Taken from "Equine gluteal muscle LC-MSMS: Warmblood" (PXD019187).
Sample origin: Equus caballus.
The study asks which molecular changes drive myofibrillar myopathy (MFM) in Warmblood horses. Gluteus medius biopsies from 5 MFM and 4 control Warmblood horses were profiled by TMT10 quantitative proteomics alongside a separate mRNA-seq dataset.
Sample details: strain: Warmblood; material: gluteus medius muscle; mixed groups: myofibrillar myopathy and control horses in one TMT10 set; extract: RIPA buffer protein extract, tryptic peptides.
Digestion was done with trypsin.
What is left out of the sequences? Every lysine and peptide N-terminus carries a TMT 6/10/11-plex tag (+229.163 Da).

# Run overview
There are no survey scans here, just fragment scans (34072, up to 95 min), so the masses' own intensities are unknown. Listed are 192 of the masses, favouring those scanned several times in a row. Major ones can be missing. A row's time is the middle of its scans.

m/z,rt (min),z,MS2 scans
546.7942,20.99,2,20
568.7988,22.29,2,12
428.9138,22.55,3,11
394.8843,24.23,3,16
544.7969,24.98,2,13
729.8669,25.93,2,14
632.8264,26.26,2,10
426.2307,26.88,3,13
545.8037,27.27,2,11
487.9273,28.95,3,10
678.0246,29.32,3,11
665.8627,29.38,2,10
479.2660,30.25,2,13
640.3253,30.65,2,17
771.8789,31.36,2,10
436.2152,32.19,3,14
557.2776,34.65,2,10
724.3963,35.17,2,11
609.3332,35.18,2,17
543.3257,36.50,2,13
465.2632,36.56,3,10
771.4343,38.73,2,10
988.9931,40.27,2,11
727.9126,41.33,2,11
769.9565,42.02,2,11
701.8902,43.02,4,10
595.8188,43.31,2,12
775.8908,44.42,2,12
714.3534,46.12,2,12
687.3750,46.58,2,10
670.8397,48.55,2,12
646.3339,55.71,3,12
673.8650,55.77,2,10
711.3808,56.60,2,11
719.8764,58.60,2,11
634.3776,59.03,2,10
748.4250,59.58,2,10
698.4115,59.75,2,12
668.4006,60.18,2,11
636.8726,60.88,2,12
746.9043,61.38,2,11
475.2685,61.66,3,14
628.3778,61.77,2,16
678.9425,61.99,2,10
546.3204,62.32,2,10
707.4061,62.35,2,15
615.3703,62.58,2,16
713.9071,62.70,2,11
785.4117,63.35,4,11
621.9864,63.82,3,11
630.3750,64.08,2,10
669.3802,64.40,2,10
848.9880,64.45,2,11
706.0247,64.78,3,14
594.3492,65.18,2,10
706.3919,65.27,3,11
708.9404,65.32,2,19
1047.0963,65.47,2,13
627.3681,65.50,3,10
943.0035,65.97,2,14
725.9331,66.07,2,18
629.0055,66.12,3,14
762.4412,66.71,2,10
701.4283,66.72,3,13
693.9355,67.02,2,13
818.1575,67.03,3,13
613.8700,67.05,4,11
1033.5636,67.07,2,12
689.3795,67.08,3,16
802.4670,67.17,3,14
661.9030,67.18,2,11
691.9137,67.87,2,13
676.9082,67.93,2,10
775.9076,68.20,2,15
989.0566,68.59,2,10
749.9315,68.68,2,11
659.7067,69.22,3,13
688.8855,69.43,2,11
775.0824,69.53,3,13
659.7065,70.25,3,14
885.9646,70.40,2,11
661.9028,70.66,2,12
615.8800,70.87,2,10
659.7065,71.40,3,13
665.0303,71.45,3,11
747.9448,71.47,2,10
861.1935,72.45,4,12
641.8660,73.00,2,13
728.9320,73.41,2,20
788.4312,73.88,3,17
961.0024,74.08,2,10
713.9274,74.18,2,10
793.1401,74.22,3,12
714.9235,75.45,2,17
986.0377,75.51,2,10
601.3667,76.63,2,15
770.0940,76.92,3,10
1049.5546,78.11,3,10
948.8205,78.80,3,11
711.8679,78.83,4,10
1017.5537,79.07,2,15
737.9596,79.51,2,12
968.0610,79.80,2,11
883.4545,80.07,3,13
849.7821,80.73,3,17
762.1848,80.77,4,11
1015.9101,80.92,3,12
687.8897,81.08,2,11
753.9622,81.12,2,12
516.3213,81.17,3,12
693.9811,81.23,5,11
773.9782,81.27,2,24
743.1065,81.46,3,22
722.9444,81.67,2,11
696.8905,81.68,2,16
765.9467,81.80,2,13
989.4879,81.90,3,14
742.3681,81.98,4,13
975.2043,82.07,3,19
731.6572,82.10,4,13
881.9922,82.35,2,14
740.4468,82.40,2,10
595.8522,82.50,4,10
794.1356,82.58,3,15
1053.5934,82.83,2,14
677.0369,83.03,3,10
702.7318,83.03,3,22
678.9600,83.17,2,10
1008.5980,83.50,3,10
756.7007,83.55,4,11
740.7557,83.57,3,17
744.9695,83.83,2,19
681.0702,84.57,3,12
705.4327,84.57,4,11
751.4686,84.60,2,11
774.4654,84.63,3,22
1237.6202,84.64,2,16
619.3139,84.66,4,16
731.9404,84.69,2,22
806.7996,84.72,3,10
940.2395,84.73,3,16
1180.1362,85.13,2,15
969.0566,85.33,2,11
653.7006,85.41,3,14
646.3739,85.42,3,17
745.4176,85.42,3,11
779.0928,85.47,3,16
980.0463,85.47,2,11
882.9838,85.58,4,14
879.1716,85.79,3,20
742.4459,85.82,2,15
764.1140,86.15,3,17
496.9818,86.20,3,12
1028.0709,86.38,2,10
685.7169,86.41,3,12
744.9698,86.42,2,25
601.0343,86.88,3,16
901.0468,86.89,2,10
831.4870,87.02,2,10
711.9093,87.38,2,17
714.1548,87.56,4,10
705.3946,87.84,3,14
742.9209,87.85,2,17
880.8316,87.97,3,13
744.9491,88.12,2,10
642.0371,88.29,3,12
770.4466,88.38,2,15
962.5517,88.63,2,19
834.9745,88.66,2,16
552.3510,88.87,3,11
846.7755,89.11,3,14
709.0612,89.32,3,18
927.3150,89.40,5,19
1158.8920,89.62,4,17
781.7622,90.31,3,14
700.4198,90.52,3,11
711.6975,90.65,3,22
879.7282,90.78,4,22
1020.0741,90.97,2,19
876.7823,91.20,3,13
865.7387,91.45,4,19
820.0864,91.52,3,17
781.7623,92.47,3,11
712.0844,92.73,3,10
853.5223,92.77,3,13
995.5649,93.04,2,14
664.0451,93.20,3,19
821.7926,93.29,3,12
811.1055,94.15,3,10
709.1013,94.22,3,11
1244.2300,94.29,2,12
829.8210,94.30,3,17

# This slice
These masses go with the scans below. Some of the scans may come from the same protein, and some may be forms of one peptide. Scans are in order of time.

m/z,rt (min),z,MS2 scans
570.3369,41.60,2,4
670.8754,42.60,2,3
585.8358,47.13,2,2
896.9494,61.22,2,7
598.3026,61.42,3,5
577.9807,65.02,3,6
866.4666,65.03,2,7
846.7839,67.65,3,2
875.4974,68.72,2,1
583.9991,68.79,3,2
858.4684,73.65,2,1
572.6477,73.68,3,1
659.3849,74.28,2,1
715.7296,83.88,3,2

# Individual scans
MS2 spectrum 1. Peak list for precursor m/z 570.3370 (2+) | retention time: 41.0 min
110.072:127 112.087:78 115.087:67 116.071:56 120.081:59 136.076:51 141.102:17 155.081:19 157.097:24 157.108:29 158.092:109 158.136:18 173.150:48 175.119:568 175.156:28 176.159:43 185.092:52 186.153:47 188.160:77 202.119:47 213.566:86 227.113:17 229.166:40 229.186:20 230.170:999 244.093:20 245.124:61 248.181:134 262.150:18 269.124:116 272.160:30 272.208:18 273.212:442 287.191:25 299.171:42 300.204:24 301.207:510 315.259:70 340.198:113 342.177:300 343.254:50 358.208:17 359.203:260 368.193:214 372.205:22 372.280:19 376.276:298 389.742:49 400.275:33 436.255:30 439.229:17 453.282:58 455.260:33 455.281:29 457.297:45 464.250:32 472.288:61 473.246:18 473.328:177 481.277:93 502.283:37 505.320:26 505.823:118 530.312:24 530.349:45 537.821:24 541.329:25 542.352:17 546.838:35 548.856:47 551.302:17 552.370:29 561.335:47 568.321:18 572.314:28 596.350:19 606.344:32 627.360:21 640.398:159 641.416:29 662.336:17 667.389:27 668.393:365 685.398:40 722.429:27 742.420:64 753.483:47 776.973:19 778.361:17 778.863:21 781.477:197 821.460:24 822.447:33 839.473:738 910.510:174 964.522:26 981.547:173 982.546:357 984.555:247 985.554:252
Proposed peptide: APGNVIPSR 0.99
Fragment assignments: intact tag = 230.17; y8 = 839.47; y1 = 175.12; b1 = 301.21; a1 = 273.21; b5 = 668.39; y3-NH3 = 342.18; y3 = 359.20; PGNV internal = 368.19; b6 = 781.48; a5 = 640.40; PGN internal = 269.12; y1-NH3 = 158.09; PGNVI internal = 481.28; R-NH3 immonium = 112.09; y7 = 742.42; y4 = 472.29; y2-NH3 = 245.12; precursor-H2O 2+ = 561.34; a6 = 753.48; y6 = 685.40; y4-NH3 = 455.26; y8-NH3 = 822.45; y1-H2O = 157.11; b3 = 455.28; y6-H2O = 667.39; y8-H2O = 821.46; y2 = 262.15

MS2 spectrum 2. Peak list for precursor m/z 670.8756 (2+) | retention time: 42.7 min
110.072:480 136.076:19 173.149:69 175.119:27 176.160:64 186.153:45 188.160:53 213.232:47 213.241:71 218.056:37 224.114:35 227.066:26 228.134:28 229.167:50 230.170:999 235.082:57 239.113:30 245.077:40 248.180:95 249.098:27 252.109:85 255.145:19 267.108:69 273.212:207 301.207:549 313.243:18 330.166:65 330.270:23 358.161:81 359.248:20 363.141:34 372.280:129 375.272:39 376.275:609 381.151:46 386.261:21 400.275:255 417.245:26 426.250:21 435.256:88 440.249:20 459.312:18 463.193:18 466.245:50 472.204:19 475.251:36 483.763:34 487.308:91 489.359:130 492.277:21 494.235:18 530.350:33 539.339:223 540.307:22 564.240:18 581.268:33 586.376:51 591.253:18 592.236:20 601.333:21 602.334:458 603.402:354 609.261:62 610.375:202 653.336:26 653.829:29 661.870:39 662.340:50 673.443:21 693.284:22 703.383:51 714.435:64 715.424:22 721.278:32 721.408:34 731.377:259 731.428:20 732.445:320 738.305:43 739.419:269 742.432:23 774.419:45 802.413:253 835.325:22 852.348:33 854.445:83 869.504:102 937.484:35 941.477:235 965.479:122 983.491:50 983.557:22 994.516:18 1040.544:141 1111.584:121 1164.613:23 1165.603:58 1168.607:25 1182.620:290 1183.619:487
Proposed peptide: AVSDEAYK 0.99
Fragment assignments: intact tag = 230.17; y1 = 376.28; b1 = 301.21; b4 = 602.33; y4 = 739.42; b5 = 731.38; b2 = 400.28; b6 = 802.41; y6 = 941.48; y2 = 539.34; a1 = 273.21; y3 = 610.38; y7 = 1040.54; a2 = 372.28; b7 = 965.48; b3 = 487.31; y5 = 854.45; a5 = 703.38; a6 = 774.42; DE internal = 245.08; precursor-H2O 2+ = 661.87; a7 = 937.48; y4-H2O = 721.41; DE-H2O internal = 227.07; y1-NH3 = 359.25; Y immonium = 136.08; a3 = 459.31

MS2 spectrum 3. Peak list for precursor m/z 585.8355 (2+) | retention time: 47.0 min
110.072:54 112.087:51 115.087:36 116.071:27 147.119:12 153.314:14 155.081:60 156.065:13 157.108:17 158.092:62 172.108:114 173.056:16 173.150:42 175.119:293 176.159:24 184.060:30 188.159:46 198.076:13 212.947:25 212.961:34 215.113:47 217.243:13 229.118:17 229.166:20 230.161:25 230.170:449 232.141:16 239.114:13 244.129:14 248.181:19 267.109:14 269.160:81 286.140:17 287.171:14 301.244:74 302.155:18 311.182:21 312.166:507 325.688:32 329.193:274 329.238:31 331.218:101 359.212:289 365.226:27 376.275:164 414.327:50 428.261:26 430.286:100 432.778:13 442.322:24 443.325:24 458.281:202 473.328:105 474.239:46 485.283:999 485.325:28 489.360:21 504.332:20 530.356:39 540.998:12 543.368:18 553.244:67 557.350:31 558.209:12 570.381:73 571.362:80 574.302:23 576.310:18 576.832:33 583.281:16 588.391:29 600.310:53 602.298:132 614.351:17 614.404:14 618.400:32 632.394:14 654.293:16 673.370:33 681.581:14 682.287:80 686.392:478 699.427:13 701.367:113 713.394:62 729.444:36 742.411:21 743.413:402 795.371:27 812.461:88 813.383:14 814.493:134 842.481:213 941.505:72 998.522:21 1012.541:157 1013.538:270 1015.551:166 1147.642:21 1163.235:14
Proposed peptide: EVIDGVPGR 0.99
Fragment assignments: y5 = 485.28; y3-NH3 = 312.17; b4 = 686.39; intact tag = 230.17; b5 = 743.41; y1 = 175.12; b1 = 359.21; y3 = 329.19; b6 = 842.48; b2 = 458.28; a1 = 331.22; a2 = 430.29; y8 = 812.46; b3 = 571.36; y7 = 713.39; y1-NH3 = 158.09; PG internal = 155.08; y6 = 600.31; R-NH3 immonium = 112.09; y2-NH3 = 215.11; precursor-H2O 2+ = 576.83; y4 = 428.26; y3-H2O = 311.18; a3 = 543.37; ID internal = 229.12; IDG internal = 286.14; y1-H2O = 157.11; y2 = 232.14; y6-NH3 = 583.28; DG internal = 173.06

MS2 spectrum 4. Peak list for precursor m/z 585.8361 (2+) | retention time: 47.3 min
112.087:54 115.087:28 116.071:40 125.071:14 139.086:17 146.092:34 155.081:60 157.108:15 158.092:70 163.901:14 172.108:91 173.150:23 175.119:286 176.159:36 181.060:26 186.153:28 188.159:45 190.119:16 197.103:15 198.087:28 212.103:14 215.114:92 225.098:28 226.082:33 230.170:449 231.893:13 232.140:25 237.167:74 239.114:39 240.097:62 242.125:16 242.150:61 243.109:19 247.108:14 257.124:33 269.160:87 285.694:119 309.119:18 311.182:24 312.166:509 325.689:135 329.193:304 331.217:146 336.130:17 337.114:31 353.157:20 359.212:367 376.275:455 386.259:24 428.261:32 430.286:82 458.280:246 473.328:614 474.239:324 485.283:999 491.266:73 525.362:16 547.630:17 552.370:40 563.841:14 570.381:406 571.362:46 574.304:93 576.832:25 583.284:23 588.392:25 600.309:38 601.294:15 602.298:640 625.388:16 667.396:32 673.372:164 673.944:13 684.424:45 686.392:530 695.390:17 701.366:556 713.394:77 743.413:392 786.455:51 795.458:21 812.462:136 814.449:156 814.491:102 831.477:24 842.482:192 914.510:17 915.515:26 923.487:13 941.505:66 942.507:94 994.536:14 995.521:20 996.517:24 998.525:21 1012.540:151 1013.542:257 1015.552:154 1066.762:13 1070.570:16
Same precursor as scan 3 and at about the same time. Recurring here: that scan's y1, y2, y3, y4, y5, y6, y7 and y8.
Proposed peptide: EVIDGVPGR 0.99
Fragment assignments: y5 = 485.28; b4 = 686.39; y3-NH3 = 312.17; intact tag = 230.17; b5 = 743.41; b1 = 359.21; y3 = 329.19; y1 = 175.12; b2 = 458.28; b6 = 842.48; a1 = 331.22; y8 = 812.46; a6 = 814.49; y2-NH3 = 215.11; a2 = 430.29; y7 = 713.39; y1-NH3 = 158.09; PG internal = 155.08; R-NH3 immonium = 112.09; b3 = 571.36; y6 = 600.31; y4 = 428.26; precursor-H2O 2+ = 576.83; y2 = 232.14; y3-H2O = 311.18; y6-NH3 = 583.28; y1-H2O = 157.11
Another precursor seems to contribute: EDQVLQQNPPK [z=3] - y1 = 376.28; y2 = 473.33; b2 = 474.24; y3 = 570.38; b3 = 602.30; y4 = 684.42; b4 = 701.37; b5 = 814.45; b6 = 942.51; b7 = 1070.57

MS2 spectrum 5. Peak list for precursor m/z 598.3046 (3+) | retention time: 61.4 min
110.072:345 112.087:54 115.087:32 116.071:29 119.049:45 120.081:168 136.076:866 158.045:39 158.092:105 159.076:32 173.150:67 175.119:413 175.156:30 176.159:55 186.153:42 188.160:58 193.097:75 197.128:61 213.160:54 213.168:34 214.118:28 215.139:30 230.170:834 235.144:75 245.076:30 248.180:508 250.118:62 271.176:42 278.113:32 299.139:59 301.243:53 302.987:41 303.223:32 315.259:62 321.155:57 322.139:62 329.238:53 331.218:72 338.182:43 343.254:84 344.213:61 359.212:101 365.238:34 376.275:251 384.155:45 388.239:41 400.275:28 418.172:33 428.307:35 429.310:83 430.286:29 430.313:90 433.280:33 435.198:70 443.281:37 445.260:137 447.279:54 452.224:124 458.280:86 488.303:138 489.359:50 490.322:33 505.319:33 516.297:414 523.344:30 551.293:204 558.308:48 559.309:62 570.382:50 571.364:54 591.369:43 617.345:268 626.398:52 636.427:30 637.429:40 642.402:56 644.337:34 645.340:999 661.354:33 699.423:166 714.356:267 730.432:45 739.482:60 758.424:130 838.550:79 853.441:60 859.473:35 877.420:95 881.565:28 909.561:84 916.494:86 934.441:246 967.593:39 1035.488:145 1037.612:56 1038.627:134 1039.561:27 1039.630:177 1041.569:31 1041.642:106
Proposed peptide: TGGAEITGYYVNYR 0.99
Fragment assignments: b5 = 645.34; Y immonium = 136.08; intact tag = 230.17; b4 = 516.30; y1 = 175.12; a5 = 617.35; y5 = 714.36; y7 = 934.44; y4 = 551.29; y8 = 1035.49; a4 = 488.30; b3 = 445.26; b6 = 758.42; y3 = 452.22; y1-NH3 = 158.09; y6 = 877.42; b8 = 916.49; b1 = 331.22; y3-NH3 = 435.20; TGY internal = 322.14; NY-CO internal = 250.12; IT-H2O internal = 197.13; y2-NH3 = 321.16; R-NH3 immonium = 112.09; a6 = 730.43; GYY internal = 384.16; y2 = 338.18; b2 = 388.24; b7 = 859.47; TG internal = 159.08; a1 = 303.22; NY internal = 278.11; IT internal = 215.14; VN internal = 214.12

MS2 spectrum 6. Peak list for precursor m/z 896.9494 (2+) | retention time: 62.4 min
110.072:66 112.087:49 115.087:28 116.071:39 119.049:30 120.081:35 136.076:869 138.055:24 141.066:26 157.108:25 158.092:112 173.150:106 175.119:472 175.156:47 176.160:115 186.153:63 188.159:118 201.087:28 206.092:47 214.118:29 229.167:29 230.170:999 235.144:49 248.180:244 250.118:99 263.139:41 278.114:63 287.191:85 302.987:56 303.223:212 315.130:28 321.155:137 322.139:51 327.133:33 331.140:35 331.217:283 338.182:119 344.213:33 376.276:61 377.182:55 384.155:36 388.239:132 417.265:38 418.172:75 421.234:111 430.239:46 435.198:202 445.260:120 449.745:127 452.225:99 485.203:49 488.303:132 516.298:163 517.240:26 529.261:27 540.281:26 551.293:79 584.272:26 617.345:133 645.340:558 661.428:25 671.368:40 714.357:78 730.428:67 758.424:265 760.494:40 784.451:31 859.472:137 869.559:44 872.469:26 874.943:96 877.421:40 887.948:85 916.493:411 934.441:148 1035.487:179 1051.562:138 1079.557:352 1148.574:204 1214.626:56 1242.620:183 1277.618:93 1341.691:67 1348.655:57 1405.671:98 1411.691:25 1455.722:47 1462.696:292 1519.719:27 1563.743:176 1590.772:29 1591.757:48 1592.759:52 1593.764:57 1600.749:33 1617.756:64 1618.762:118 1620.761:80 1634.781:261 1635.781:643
Same neutral mass as scan 5, at another charge. Recurring here: that scan's y1, y2, y3, y4, y5, y6, y7 and y8.
Proposed peptide: TGGAEITGYYVNYR 0.99
Fragment assignments: intact tag = 230.17; Y immonium = 136.08; b5 = 645.34; y1 = 175.12; b8 = 916.49; b9 = 1079.56; y13 = 1462.70; b1 = 331.22; b6 = 758.42; a1 = 303.22; y9 = 1148.57; y3-NH3 = 435.20; b10 = 1242.62; y8 = 1035.49; b4 = 516.30; y7 = 934.44; a9 = 1051.56; b7 = 859.47; y2-NH3 = 321.16; a5 = 617.35; b2 = 388.24; a4 = 488.30; b3 = 445.26; y2 = 338.18; y1-NH3 = 158.09; y3 = 452.23; NY-CO internal = 250.12; y12 = 1405.67; y10 = 1277.62; precursor-H2O 2+ = 887.95; y4 = 551.29; y5 = 714.36; b11 = 1341.69; a6 = 730.43; NY internal = 278.11; y11 = 1348.66; a10 = 1214.63; YVN internal = 377.18; TGY internal = 322.14; R-NH3 immonium = 112.09; TGYY internal = 485.20; YV-CO internal = 235.14; b12 = 1455.72; YV internal = 263.14; y6 = 877.42; a3 = 417.27; GYY internal = 384.16; YY internal = 327.13; VN internal = 214.12; GGAE internal = 315.13; AE internal = 201.09; y1-H2O = 157.11

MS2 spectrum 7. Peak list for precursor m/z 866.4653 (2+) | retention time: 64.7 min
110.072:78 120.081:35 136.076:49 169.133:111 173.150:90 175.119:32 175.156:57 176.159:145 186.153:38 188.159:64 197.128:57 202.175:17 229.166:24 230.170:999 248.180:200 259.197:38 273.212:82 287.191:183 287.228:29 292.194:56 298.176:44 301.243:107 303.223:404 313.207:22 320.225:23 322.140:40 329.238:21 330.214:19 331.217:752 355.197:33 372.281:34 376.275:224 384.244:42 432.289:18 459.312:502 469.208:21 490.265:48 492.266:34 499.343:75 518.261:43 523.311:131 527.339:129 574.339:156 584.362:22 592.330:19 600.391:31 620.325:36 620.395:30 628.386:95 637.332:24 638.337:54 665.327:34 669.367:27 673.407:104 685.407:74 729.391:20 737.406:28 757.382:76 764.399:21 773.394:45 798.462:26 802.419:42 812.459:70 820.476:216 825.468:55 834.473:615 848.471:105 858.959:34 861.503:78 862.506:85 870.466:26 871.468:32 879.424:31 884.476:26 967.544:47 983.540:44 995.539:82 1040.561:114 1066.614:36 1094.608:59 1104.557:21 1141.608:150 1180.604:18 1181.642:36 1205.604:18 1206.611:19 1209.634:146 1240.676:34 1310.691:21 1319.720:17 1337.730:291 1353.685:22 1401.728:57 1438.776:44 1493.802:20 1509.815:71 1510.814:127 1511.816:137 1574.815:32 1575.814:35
Proposed peptide: TPVTGYFVDM(ox)K 0.99
Fragment assignments: intact tag = 230.17; b1 = 331.22; precursor-CH4SO 2+ = 834.47; y2-CH4SO = 459.31; a1 = 303.22; y10-CH4SO = 1337.73; y1 = 376.28; a6 = 820.48; y3-CH4SO = 574.34; y8-CH4SO = 1141.61; b9 = 1209.63; y2 = 523.31; b3 = 527.34; y7-CH4SO = 1040.56; b6 = 848.47; y4-CH4SO = 673.41; b4 = 628.39; b7 = 995.54; a3 = 499.34; b5 = 685.41; b8 = 1094.61; y10 = 1401.73; y3 = 638.34; Y immonium = 136.08; a7 = 967.54; y6-CH4SO = 983.54; PVT internal = 298.18; PVTGY internal = 518.26; TGY internal = 322.14; y3-H2O = 620.33; a9 = 1181.64; a8 = 1066.61; F immonium = 120.08; PVTGYF internal = 665.33; y9-CH4SO = 1240.68; PVTG internal = 355.20; a4 = 600.39; y4 = 737.41; y5 = 884.48; y7 = 1104.56; TGYF internal = 469.21; y8 13C = 1206.61; y8 = 1205.60

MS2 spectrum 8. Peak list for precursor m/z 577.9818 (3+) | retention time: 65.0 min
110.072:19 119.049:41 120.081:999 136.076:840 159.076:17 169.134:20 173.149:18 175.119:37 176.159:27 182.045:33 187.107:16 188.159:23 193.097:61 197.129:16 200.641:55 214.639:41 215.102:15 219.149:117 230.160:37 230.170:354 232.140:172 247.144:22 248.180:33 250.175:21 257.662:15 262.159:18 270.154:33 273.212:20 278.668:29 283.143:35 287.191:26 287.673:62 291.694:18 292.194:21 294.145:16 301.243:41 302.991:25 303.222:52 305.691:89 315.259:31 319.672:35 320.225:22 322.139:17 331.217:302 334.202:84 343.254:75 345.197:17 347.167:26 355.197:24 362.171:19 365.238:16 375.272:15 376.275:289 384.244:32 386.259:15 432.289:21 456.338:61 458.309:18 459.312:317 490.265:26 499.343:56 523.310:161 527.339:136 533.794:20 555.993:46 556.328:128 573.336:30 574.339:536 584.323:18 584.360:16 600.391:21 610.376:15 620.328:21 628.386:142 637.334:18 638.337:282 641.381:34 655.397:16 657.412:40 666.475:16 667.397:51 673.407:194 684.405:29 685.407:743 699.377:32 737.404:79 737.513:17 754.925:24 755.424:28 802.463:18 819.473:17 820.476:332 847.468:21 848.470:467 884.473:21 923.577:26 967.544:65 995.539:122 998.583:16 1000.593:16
The same neutral mass as scan 7, in a different charge state and at about the same time. Recurring here: that scan's b5, b6, b7, y1, y2, y3, y4 and y5.
Proposed peptide: TPVTGYFVDM(ox)K 0.99
Fragment assignments: F immonium = 120.08; Y immonium = 136.08; b5 = 685.41; y3-CH4SO = 574.34; b6 = 848.47; intact tag = 230.17; a6 = 820.48; y2-CH4SO = 459.31; b1 = 331.22; y1 = 376.28; y3 = 638.34; y4-CH4SO = 673.41; y2 = 523.31; b4 = 628.39; b3 = 527.34; b7 = 995.54; FV-CO internal = 219.15; y4 = 737.40; a7 = 967.54; y3-CH4SO 2+ = 287.67; a3 = 499.34; a1 = 303.22; b5-H2O = 667.40; a5 = 657.41; y2-CH4SO 2+ = 230.16; y3 2+ = 319.67; PVTG internal = 355.20; FV internal = 247.14; y5 = 884.47; y3-H2O = 620.33; a4 = 600.39; PV-CO internal = 169.13; FVD internal = 362.17; y2 2+ = 262.16; TGY internal = 322.14; TG internal = 159.08; PV internal = 197.13; VD-CO internal = 187.11; VD internal = 215.10; b4-H2O = 610.38

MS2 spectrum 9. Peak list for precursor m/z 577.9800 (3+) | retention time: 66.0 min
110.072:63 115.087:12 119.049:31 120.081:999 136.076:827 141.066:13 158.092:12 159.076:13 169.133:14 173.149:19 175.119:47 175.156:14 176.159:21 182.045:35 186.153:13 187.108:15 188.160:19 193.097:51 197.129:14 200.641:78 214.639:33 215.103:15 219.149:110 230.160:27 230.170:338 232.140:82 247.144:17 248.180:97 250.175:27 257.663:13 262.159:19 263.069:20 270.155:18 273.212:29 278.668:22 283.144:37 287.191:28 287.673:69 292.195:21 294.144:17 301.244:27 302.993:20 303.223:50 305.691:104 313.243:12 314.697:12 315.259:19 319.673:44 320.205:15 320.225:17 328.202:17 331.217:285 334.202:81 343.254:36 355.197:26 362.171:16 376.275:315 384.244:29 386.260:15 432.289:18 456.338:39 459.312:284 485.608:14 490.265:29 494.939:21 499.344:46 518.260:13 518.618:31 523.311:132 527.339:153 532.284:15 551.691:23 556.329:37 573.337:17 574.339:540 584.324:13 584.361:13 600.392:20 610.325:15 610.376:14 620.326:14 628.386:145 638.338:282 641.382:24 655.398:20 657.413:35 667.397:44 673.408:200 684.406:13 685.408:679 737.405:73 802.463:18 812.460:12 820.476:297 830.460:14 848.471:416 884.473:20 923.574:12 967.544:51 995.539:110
Same neutral mass as scan 7, in a different charge state. The peaks in common include scan 7's b5, b6, b7, y1, y2, y3, y4 and y5.
Proposed peptide: TPVTGYFVDM(ox)K 0.99
Fragment assignments: F immonium = 120.08; Y immonium = 136.08; b5 = 685.41; y3-CH4SO = 574.34; b6 = 848.47; intact tag = 230.17; y1 = 376.28; a6 = 820.48; b1 = 331.22; y2-CH4SO = 459.31; y3 = 638.34; y4-CH4SO = 673.41; b3 = 527.34; b4 = 628.39; y2 = 523.31; FV-CO internal = 219.15; b7 = 995.54; y4 = 737.41; y3-CH4SO 2+ = 287.67; a7 = 967.54; a1 = 303.22; a3 = 499.34; y3 2+ = 319.67; b5-H2O = 667.40; a5 = 657.41; y2-CH4SO 2+ = 230.16; PVTG internal = 355.20; a4 = 600.39; y5 = 884.47; DM(ox) internal = 263.07; y2 2+ = 262.16; FV internal = 247.14; FVD internal = 362.17; VD-CO internal = 187.11; VD internal = 215.10; PV-CO internal = 169.13; PV internal = 197.13; b4-H2O = 610.38; y3-H2O = 620.33; b6-H2O = 830.46; TG-H2O internal = 141.07; TG internal = 159.08; PVTGY internal = 518.26

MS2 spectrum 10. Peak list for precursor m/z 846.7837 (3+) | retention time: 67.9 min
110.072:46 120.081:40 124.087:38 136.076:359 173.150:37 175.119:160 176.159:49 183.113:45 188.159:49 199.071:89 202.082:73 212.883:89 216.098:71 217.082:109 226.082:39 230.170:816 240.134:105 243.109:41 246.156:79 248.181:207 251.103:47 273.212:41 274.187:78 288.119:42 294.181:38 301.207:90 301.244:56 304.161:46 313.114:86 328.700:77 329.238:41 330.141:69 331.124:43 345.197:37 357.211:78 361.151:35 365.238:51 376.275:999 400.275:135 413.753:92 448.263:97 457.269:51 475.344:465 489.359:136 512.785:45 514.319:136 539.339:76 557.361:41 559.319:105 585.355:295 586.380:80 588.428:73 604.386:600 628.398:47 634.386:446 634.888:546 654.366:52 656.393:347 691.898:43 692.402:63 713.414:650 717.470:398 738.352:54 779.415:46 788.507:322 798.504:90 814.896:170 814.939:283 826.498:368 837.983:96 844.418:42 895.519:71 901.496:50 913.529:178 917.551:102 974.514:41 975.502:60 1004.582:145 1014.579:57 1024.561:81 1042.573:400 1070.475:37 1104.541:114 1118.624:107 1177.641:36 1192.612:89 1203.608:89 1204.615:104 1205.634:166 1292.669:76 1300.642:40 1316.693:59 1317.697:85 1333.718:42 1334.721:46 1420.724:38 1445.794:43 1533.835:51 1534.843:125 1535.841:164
Proposed peptide: AVNAAGLSEYSQNSEAIEVK 0.99
Fragment assignments: y1 = 376.28; intact tag = 230.17; b6 = 713.41; y3 = 604.39; y2 = 475.34; b9 = 1042.57; y4 = 717.47; b7 = 826.50; Y immonium = 136.08; b5 = 656.39; y5 = 788.51; b4 = 585.36; b8 = 913.53; b10 = 1205.63; y7 = 1004.58; b3 = 514.32; b2 = 400.28; SE internal = 217.08; y8 = 1118.62; y6 = 917.55; a7 = 798.50; b1 = 301.21; SE-H2O internal = 199.07; NSE-H2O internal = 313.11; y10-NH3 13C = 1317.70; b9-H2O = 1024.56; y3-H2O = 586.38; b11 = 1292.67; NS internal = 202.08; SQ internal = 216.10; b8-H2O = 895.52; SQN internal = 330.14; y10-NH3 = 1316.69; a9 = 1014.58; a5 = 628.40; YS internal = 251.10; y10 13C = 1334.72; NSE internal = 331.12; y10 = 1333.72; SEA internal = 288.12; a4 = 557.36; a1 = 273.21; QN internal = 243.11; y3-NH3 2+ = 294.18; b12 = 1420.72; a10 = 1177.64

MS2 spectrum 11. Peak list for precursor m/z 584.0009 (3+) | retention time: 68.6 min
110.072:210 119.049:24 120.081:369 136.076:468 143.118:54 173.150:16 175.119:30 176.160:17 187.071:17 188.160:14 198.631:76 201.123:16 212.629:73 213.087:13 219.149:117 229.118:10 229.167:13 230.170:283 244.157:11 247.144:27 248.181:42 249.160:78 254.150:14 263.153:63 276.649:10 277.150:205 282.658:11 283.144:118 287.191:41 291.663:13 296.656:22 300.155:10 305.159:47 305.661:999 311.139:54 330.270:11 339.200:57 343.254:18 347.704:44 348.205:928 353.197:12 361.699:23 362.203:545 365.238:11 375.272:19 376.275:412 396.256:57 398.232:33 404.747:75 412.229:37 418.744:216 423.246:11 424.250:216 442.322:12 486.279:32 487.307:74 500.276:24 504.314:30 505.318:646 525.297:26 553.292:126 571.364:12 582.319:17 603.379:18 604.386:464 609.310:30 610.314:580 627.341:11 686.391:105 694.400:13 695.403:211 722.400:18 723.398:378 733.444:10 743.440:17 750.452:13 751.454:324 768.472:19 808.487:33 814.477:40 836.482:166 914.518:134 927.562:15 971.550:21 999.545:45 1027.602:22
Proposed peptide: GHEGILYFVEK 0.99
Fragment assignments: b4 2+ = 305.66; y2 = 505.32; b4 = 610.31; b5 2+ = 362.20; Y immonium = 136.08; y3 = 604.39; y1 = 376.28; b5 = 723.40; F immonium = 120.08; y4 = 751.45; intact tag = 230.17; b2 = 424.25; b6 2+ = 418.74; a5 = 695.40; H immonium = 110.07; b3 2+ = 277.15; b6 = 836.48; y5 = 914.52; b3 = 553.29; YF-CO internal = 283.14; FV-CO internal = 219.15; y2-H2O = 487.31; b2 2+ = 212.63; a2 = 396.26; YF internal = 311.14; b7 = 999.55; b1 = 287.19; a6 = 808.49; FV internal = 247.14; a3 = 525.30; b7 2+ = 500.28; b4-H2O 2+ = 296.66; y6 = 1027.60; a7 = 971.55; a4 = 582.32; EG internal = 187.07; VE-CO internal = 201.12; b5-H2O 2+ = 353.20; y2-H2O 2+ = 244.16; VE internal = 229.12; EGI internal = 300.16; y4-H2O = 733.44

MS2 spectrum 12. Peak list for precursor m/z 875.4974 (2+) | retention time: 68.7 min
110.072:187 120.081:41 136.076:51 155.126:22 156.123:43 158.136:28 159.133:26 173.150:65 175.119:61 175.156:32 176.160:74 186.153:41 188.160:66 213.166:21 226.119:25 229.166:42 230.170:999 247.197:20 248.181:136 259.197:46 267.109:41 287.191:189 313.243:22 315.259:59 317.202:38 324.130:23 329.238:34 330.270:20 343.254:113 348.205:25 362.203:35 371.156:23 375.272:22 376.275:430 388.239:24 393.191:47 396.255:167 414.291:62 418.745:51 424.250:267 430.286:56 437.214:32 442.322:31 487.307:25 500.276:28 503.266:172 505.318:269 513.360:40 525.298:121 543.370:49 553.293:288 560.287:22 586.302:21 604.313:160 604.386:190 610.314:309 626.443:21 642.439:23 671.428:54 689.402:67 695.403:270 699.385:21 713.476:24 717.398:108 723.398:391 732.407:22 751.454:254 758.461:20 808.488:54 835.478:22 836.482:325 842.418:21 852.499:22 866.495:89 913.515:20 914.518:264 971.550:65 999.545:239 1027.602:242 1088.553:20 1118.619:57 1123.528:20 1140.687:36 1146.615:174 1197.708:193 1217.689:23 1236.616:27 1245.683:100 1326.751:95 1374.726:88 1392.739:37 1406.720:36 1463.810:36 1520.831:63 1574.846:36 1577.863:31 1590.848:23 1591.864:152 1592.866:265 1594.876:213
The same neutral mass as scan 11, at another charge and at about the same time. Shared peaks include that scan's b7, b7 2+, y1, y2, y3, y4, y5 and y6.
Proposed peptide: GHEGILYFVEK 0.99
Fragment assignments: intact tag = 230.17; y1 = 376.28; b5 = 723.40; b6 = 836.48; b4 = 610.31; b3 = 553.29; a5 = 695.40; y2 = 505.32; b2 = 424.25; y5 = 914.52; y4 = 751.45; y6 = 1027.60; b7 = 999.55; y8 = 1197.71; y3 = 604.39; b1 = 287.19; H immonium = 110.07; b8 = 1146.62; a2 = 396.26; a3 = 525.30; b9 = 1245.68; y9 = 1326.75; precursor-H2O 2+ = 866.50; b10 = 1374.73; a7 = 971.55; a8 = 1118.62; a6 = 808.49; Y immonium = 136.08; b6 2+ = 418.75; a1 = 259.20; F immonium = 120.08; HE internal = 267.11; y7 = 1140.69; y10 = 1463.81; b5 2+ = 362.20; HEGI internal = 437.21; b7 2+ = 500.28; y2-H2O = 487.31; a9 = 1217.69; HEG internal = 324.13; y10 2+ = 732.41

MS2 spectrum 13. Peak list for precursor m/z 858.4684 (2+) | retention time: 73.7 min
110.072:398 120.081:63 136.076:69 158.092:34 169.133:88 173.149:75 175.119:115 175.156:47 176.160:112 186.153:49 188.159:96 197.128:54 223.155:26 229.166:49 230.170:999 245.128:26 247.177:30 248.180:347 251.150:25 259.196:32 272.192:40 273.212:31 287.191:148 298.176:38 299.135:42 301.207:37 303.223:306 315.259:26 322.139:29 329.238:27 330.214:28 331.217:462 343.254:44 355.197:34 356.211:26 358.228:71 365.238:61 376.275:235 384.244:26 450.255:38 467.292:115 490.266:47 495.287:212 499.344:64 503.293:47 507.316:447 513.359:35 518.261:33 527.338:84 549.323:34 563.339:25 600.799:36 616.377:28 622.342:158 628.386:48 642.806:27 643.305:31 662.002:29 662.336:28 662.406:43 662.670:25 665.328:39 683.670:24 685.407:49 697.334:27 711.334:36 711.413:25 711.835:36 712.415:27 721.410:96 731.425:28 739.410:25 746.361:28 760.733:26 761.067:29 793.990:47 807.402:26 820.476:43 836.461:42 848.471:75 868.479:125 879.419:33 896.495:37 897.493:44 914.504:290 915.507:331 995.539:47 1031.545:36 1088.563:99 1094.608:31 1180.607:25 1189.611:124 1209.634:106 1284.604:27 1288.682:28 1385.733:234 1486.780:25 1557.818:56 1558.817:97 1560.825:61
Compared with scan 7, the neutral mass is about 15.99 Da lighter. Recurring here: that scan's b3, b4, b5, b6, b7, b8, b9 and y1. Moved by the same mass: scan 7's y2 to 507.32, y3 to 622.34, y4 to 721.41, y5 to 868.48, y7 to 1088.56.
Proposed peptide: TPVTGYFVDMK 0.99
Fragment assignments: intact tag = 230.17; b1 = 331.22; y2 = 507.32; a1 = 303.22; y1 = 376.28; y10 = 1385.73; y3 = 622.34; y5 = 868.48; y8 = 1189.61; b9 = 1209.63; y7 = 1088.56; y4 = 721.41; b3 = 527.34; b6 = 848.47; Y immonium = 136.08; a3 = 499.34; F immonium = 120.08; b5 = 685.41; b4 = 628.39; b7 = 995.54; a6 = 820.48; PVTGYF internal = 665.33; PVT internal = 298.18; y6 = 1031.55; PVTG internal = 355.20; PVTGY internal = 518.26; b8 = 1094.61; TGY internal = 322.14; y9 = 1288.68

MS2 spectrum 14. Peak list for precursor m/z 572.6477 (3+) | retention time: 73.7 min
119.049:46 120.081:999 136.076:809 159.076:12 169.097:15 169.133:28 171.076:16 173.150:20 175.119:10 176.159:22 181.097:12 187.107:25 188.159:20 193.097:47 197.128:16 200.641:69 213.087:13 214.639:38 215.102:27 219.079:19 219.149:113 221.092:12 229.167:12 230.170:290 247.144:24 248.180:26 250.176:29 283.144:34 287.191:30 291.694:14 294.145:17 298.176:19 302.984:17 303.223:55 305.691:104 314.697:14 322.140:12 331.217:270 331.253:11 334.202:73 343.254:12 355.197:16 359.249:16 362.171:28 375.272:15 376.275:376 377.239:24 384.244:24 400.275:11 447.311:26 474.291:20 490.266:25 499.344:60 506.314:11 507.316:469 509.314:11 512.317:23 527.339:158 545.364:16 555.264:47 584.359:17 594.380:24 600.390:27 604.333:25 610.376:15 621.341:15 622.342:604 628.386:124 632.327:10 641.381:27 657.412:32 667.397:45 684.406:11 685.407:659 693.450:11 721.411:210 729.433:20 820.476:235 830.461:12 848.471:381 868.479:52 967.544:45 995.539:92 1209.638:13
Same neutral mass as scan 13, in a different charge state and at about the same time. Recurring here: that scan's b6, b7, b9, y1, y2, y3, y4 and y5.
Proposed peptide: TPVTGYFVDMK 0.99
Fragment assignments: F immonium = 120.08; Y immonium = 136.08; b5 = 685.41; y3 = 622.34; y2 = 507.32; b6 = 848.47; y1 = 376.28; intact tag = 230.17; b1 = 331.22; a6 = 820.48; y4 = 721.41; b3 = 527.34; b4 = 628.39; FV-CO internal = 219.15; b7 = 995.54; a3 = 499.34; a1 = 303.22; y5 = 868.48; GY-CO internal = 193.10; b5-H2O = 667.40; a7 = 967.54; a5 = 657.41; PV-CO internal = 169.13; FVD internal = 362.17; VD internal = 215.10; a4 = 600.39; VD-CO internal = 187.11; y3-H2O = 604.33; FV internal = 247.14; PVT internal = 298.18; PV internal = 197.13; y1-NH3 = 359.25; PVTG internal = 355.20; b4-H2O = 610.38; b9 = 1209.64; GY internal = 221.09; TG internal = 159.08; TGY internal = 322.14; b6-H2O = 830.46; a2 = 400.28

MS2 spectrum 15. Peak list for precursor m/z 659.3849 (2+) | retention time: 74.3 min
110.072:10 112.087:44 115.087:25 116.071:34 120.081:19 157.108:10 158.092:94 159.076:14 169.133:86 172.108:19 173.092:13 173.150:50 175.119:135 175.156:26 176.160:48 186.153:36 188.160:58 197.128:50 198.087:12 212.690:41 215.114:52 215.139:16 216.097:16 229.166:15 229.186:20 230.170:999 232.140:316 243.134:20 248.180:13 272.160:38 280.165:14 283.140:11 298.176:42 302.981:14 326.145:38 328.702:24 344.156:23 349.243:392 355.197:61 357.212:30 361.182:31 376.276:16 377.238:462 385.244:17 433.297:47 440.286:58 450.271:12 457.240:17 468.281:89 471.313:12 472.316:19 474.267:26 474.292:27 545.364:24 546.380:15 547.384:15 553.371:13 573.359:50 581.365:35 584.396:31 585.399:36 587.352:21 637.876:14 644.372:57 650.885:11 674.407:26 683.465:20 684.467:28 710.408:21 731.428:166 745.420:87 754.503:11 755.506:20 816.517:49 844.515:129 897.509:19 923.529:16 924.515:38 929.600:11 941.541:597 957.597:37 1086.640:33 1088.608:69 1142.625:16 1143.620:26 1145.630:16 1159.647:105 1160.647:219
Proposed peptide: FPVTGLIEGR 0.99
Fragment assignments: intact tag = 230.17; y9 = 941.54; b1 = 377.24; a1 = 349.24; y2 = 232.14; b5 = 731.43; y1 = 175.12; b6 = 844.52; y1-NH3 = 158.09; PVTGL internal = 468.28; y7 = 745.42; PV-CO internal = 169.13; PVTG internal = 355.20; y6 = 644.37; y2-NH3 = 215.11; b3 = 573.36; PV internal = 197.13; a6 = 816.52; R-NH3 immonium = 112.09; PVT internal = 298.18; TGL internal = 272.16; y9-NH3 = 924.52; b7 = 957.60; PVTGLI internal = 581.37; b8 = 1086.64; y3 = 361.18; b2 = 474.29; y4 = 474.27; b4 = 674.41; a3 = 545.36; y3-NH3 = 344.16; y5 = 587.35; IE internal = 243.13; F immonium = 120.08; TGLI internal = 385.24; y4-NH3 = 457.24; IE-CO internal = 215.14; y9-H2O = 923.53; PVT-H2O internal = 280.17; TG internal = 159.08; a7 = 929.60; y1-H2O = 157.11
Another precursor seems to contribute: ALGIVAATGVNTEIGK [z=3] - y1 = 376.28; y2 = 433.30; b3 = 471.31; y3 = 546.38; b4 = 584.40; b5 = 683.47; b6 = 754.50

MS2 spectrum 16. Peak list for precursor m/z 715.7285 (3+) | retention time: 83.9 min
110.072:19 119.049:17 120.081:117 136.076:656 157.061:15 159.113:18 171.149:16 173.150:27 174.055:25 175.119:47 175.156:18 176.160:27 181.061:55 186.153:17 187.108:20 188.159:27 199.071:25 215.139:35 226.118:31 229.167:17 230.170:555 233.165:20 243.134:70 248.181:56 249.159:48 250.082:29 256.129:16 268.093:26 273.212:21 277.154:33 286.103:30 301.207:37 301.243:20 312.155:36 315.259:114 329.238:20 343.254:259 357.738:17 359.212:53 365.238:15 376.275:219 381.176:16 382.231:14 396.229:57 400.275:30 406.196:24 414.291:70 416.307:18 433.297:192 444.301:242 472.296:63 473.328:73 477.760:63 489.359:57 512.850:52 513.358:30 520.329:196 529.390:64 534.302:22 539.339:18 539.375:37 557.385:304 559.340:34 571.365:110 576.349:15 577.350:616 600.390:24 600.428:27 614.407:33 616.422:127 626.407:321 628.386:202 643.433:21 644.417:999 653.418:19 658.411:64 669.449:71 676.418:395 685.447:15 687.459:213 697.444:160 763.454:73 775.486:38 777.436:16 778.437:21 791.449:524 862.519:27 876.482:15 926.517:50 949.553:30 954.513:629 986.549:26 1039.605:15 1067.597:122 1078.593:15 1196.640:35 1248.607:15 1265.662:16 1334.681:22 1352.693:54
Proposed peptide: ELVGYYIESSVVGSGK 0.99
Fragment assignments: Y immonium = 136.08; b6 = 954.51; y4 = 577.35; intact tag = 230.17; b5 = 791.45; y5 = 676.42; a2 = 444.30; y1 = 376.28; b4 = 628.39; y3 = 520.33; y2 = 433.30; b7 = 1067.60; b3 = 571.37; a5 = 763.45; IE internal = 243.13; y5-H2O = 658.41; b2 = 472.30; b10-H2O = 1352.69; b1 = 359.21; a6 = 926.52; YI-CO internal = 249.16; y6 = 775.49; IE-CO internal = 215.14; b8 = 1196.64; y4-H2O = 559.34; YI internal = 277.15; y8 = 949.55; y7 = 862.52; YIE internal = 406.20; a4 = 600.39; SV internal = 187.11; SV-CO internal = 159.11; b9-H2O = 1265.66; y9 = 1078.59; a7 = 1039.61

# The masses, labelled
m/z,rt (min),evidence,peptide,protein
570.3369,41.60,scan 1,APGNVIPSR,MYOM1
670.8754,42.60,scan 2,AVSDEAYK,MYOM1
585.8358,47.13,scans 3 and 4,EVIDGVPGR,MYOM1
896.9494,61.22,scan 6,TGGAEITGYYVNYR,MYOM1
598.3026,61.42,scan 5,TGGAEITGYYVNYR,MYOM1
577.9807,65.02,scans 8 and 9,TPVTGYFVDM(ox)K,MYOM1
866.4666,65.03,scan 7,TPVTGYFVDM(ox)K,MYOM1
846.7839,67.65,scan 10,AVNAAGLSEYSQNSEAIEVK,MYOM1
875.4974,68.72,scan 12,GHEGILYFVEK,MYOM1
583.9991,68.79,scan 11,GHEGILYFVEK,MYOM1
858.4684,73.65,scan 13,TPVTGYFVDMK,MYOM1
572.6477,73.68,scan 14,TPVTGYFVDMK,MYOM1
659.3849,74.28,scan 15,FPVTGLIEGR,MYOM1
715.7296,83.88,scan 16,ELVGYYIESSVVGSGK,MYOM1

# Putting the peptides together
- Scans 1, 2, 3, 4, 5, 6, 7, 8, 9, 10, 11, 12, 13, 14, 15 and 16: 9 peptides of Myomesin-1 (MYOM1, A0A9L0SLX0). These scans cover residues 578-587, 674-684, 750-758, 776-791, 822-841, 969-991, 999-1006 and 1077-1087 of its 1693 residues.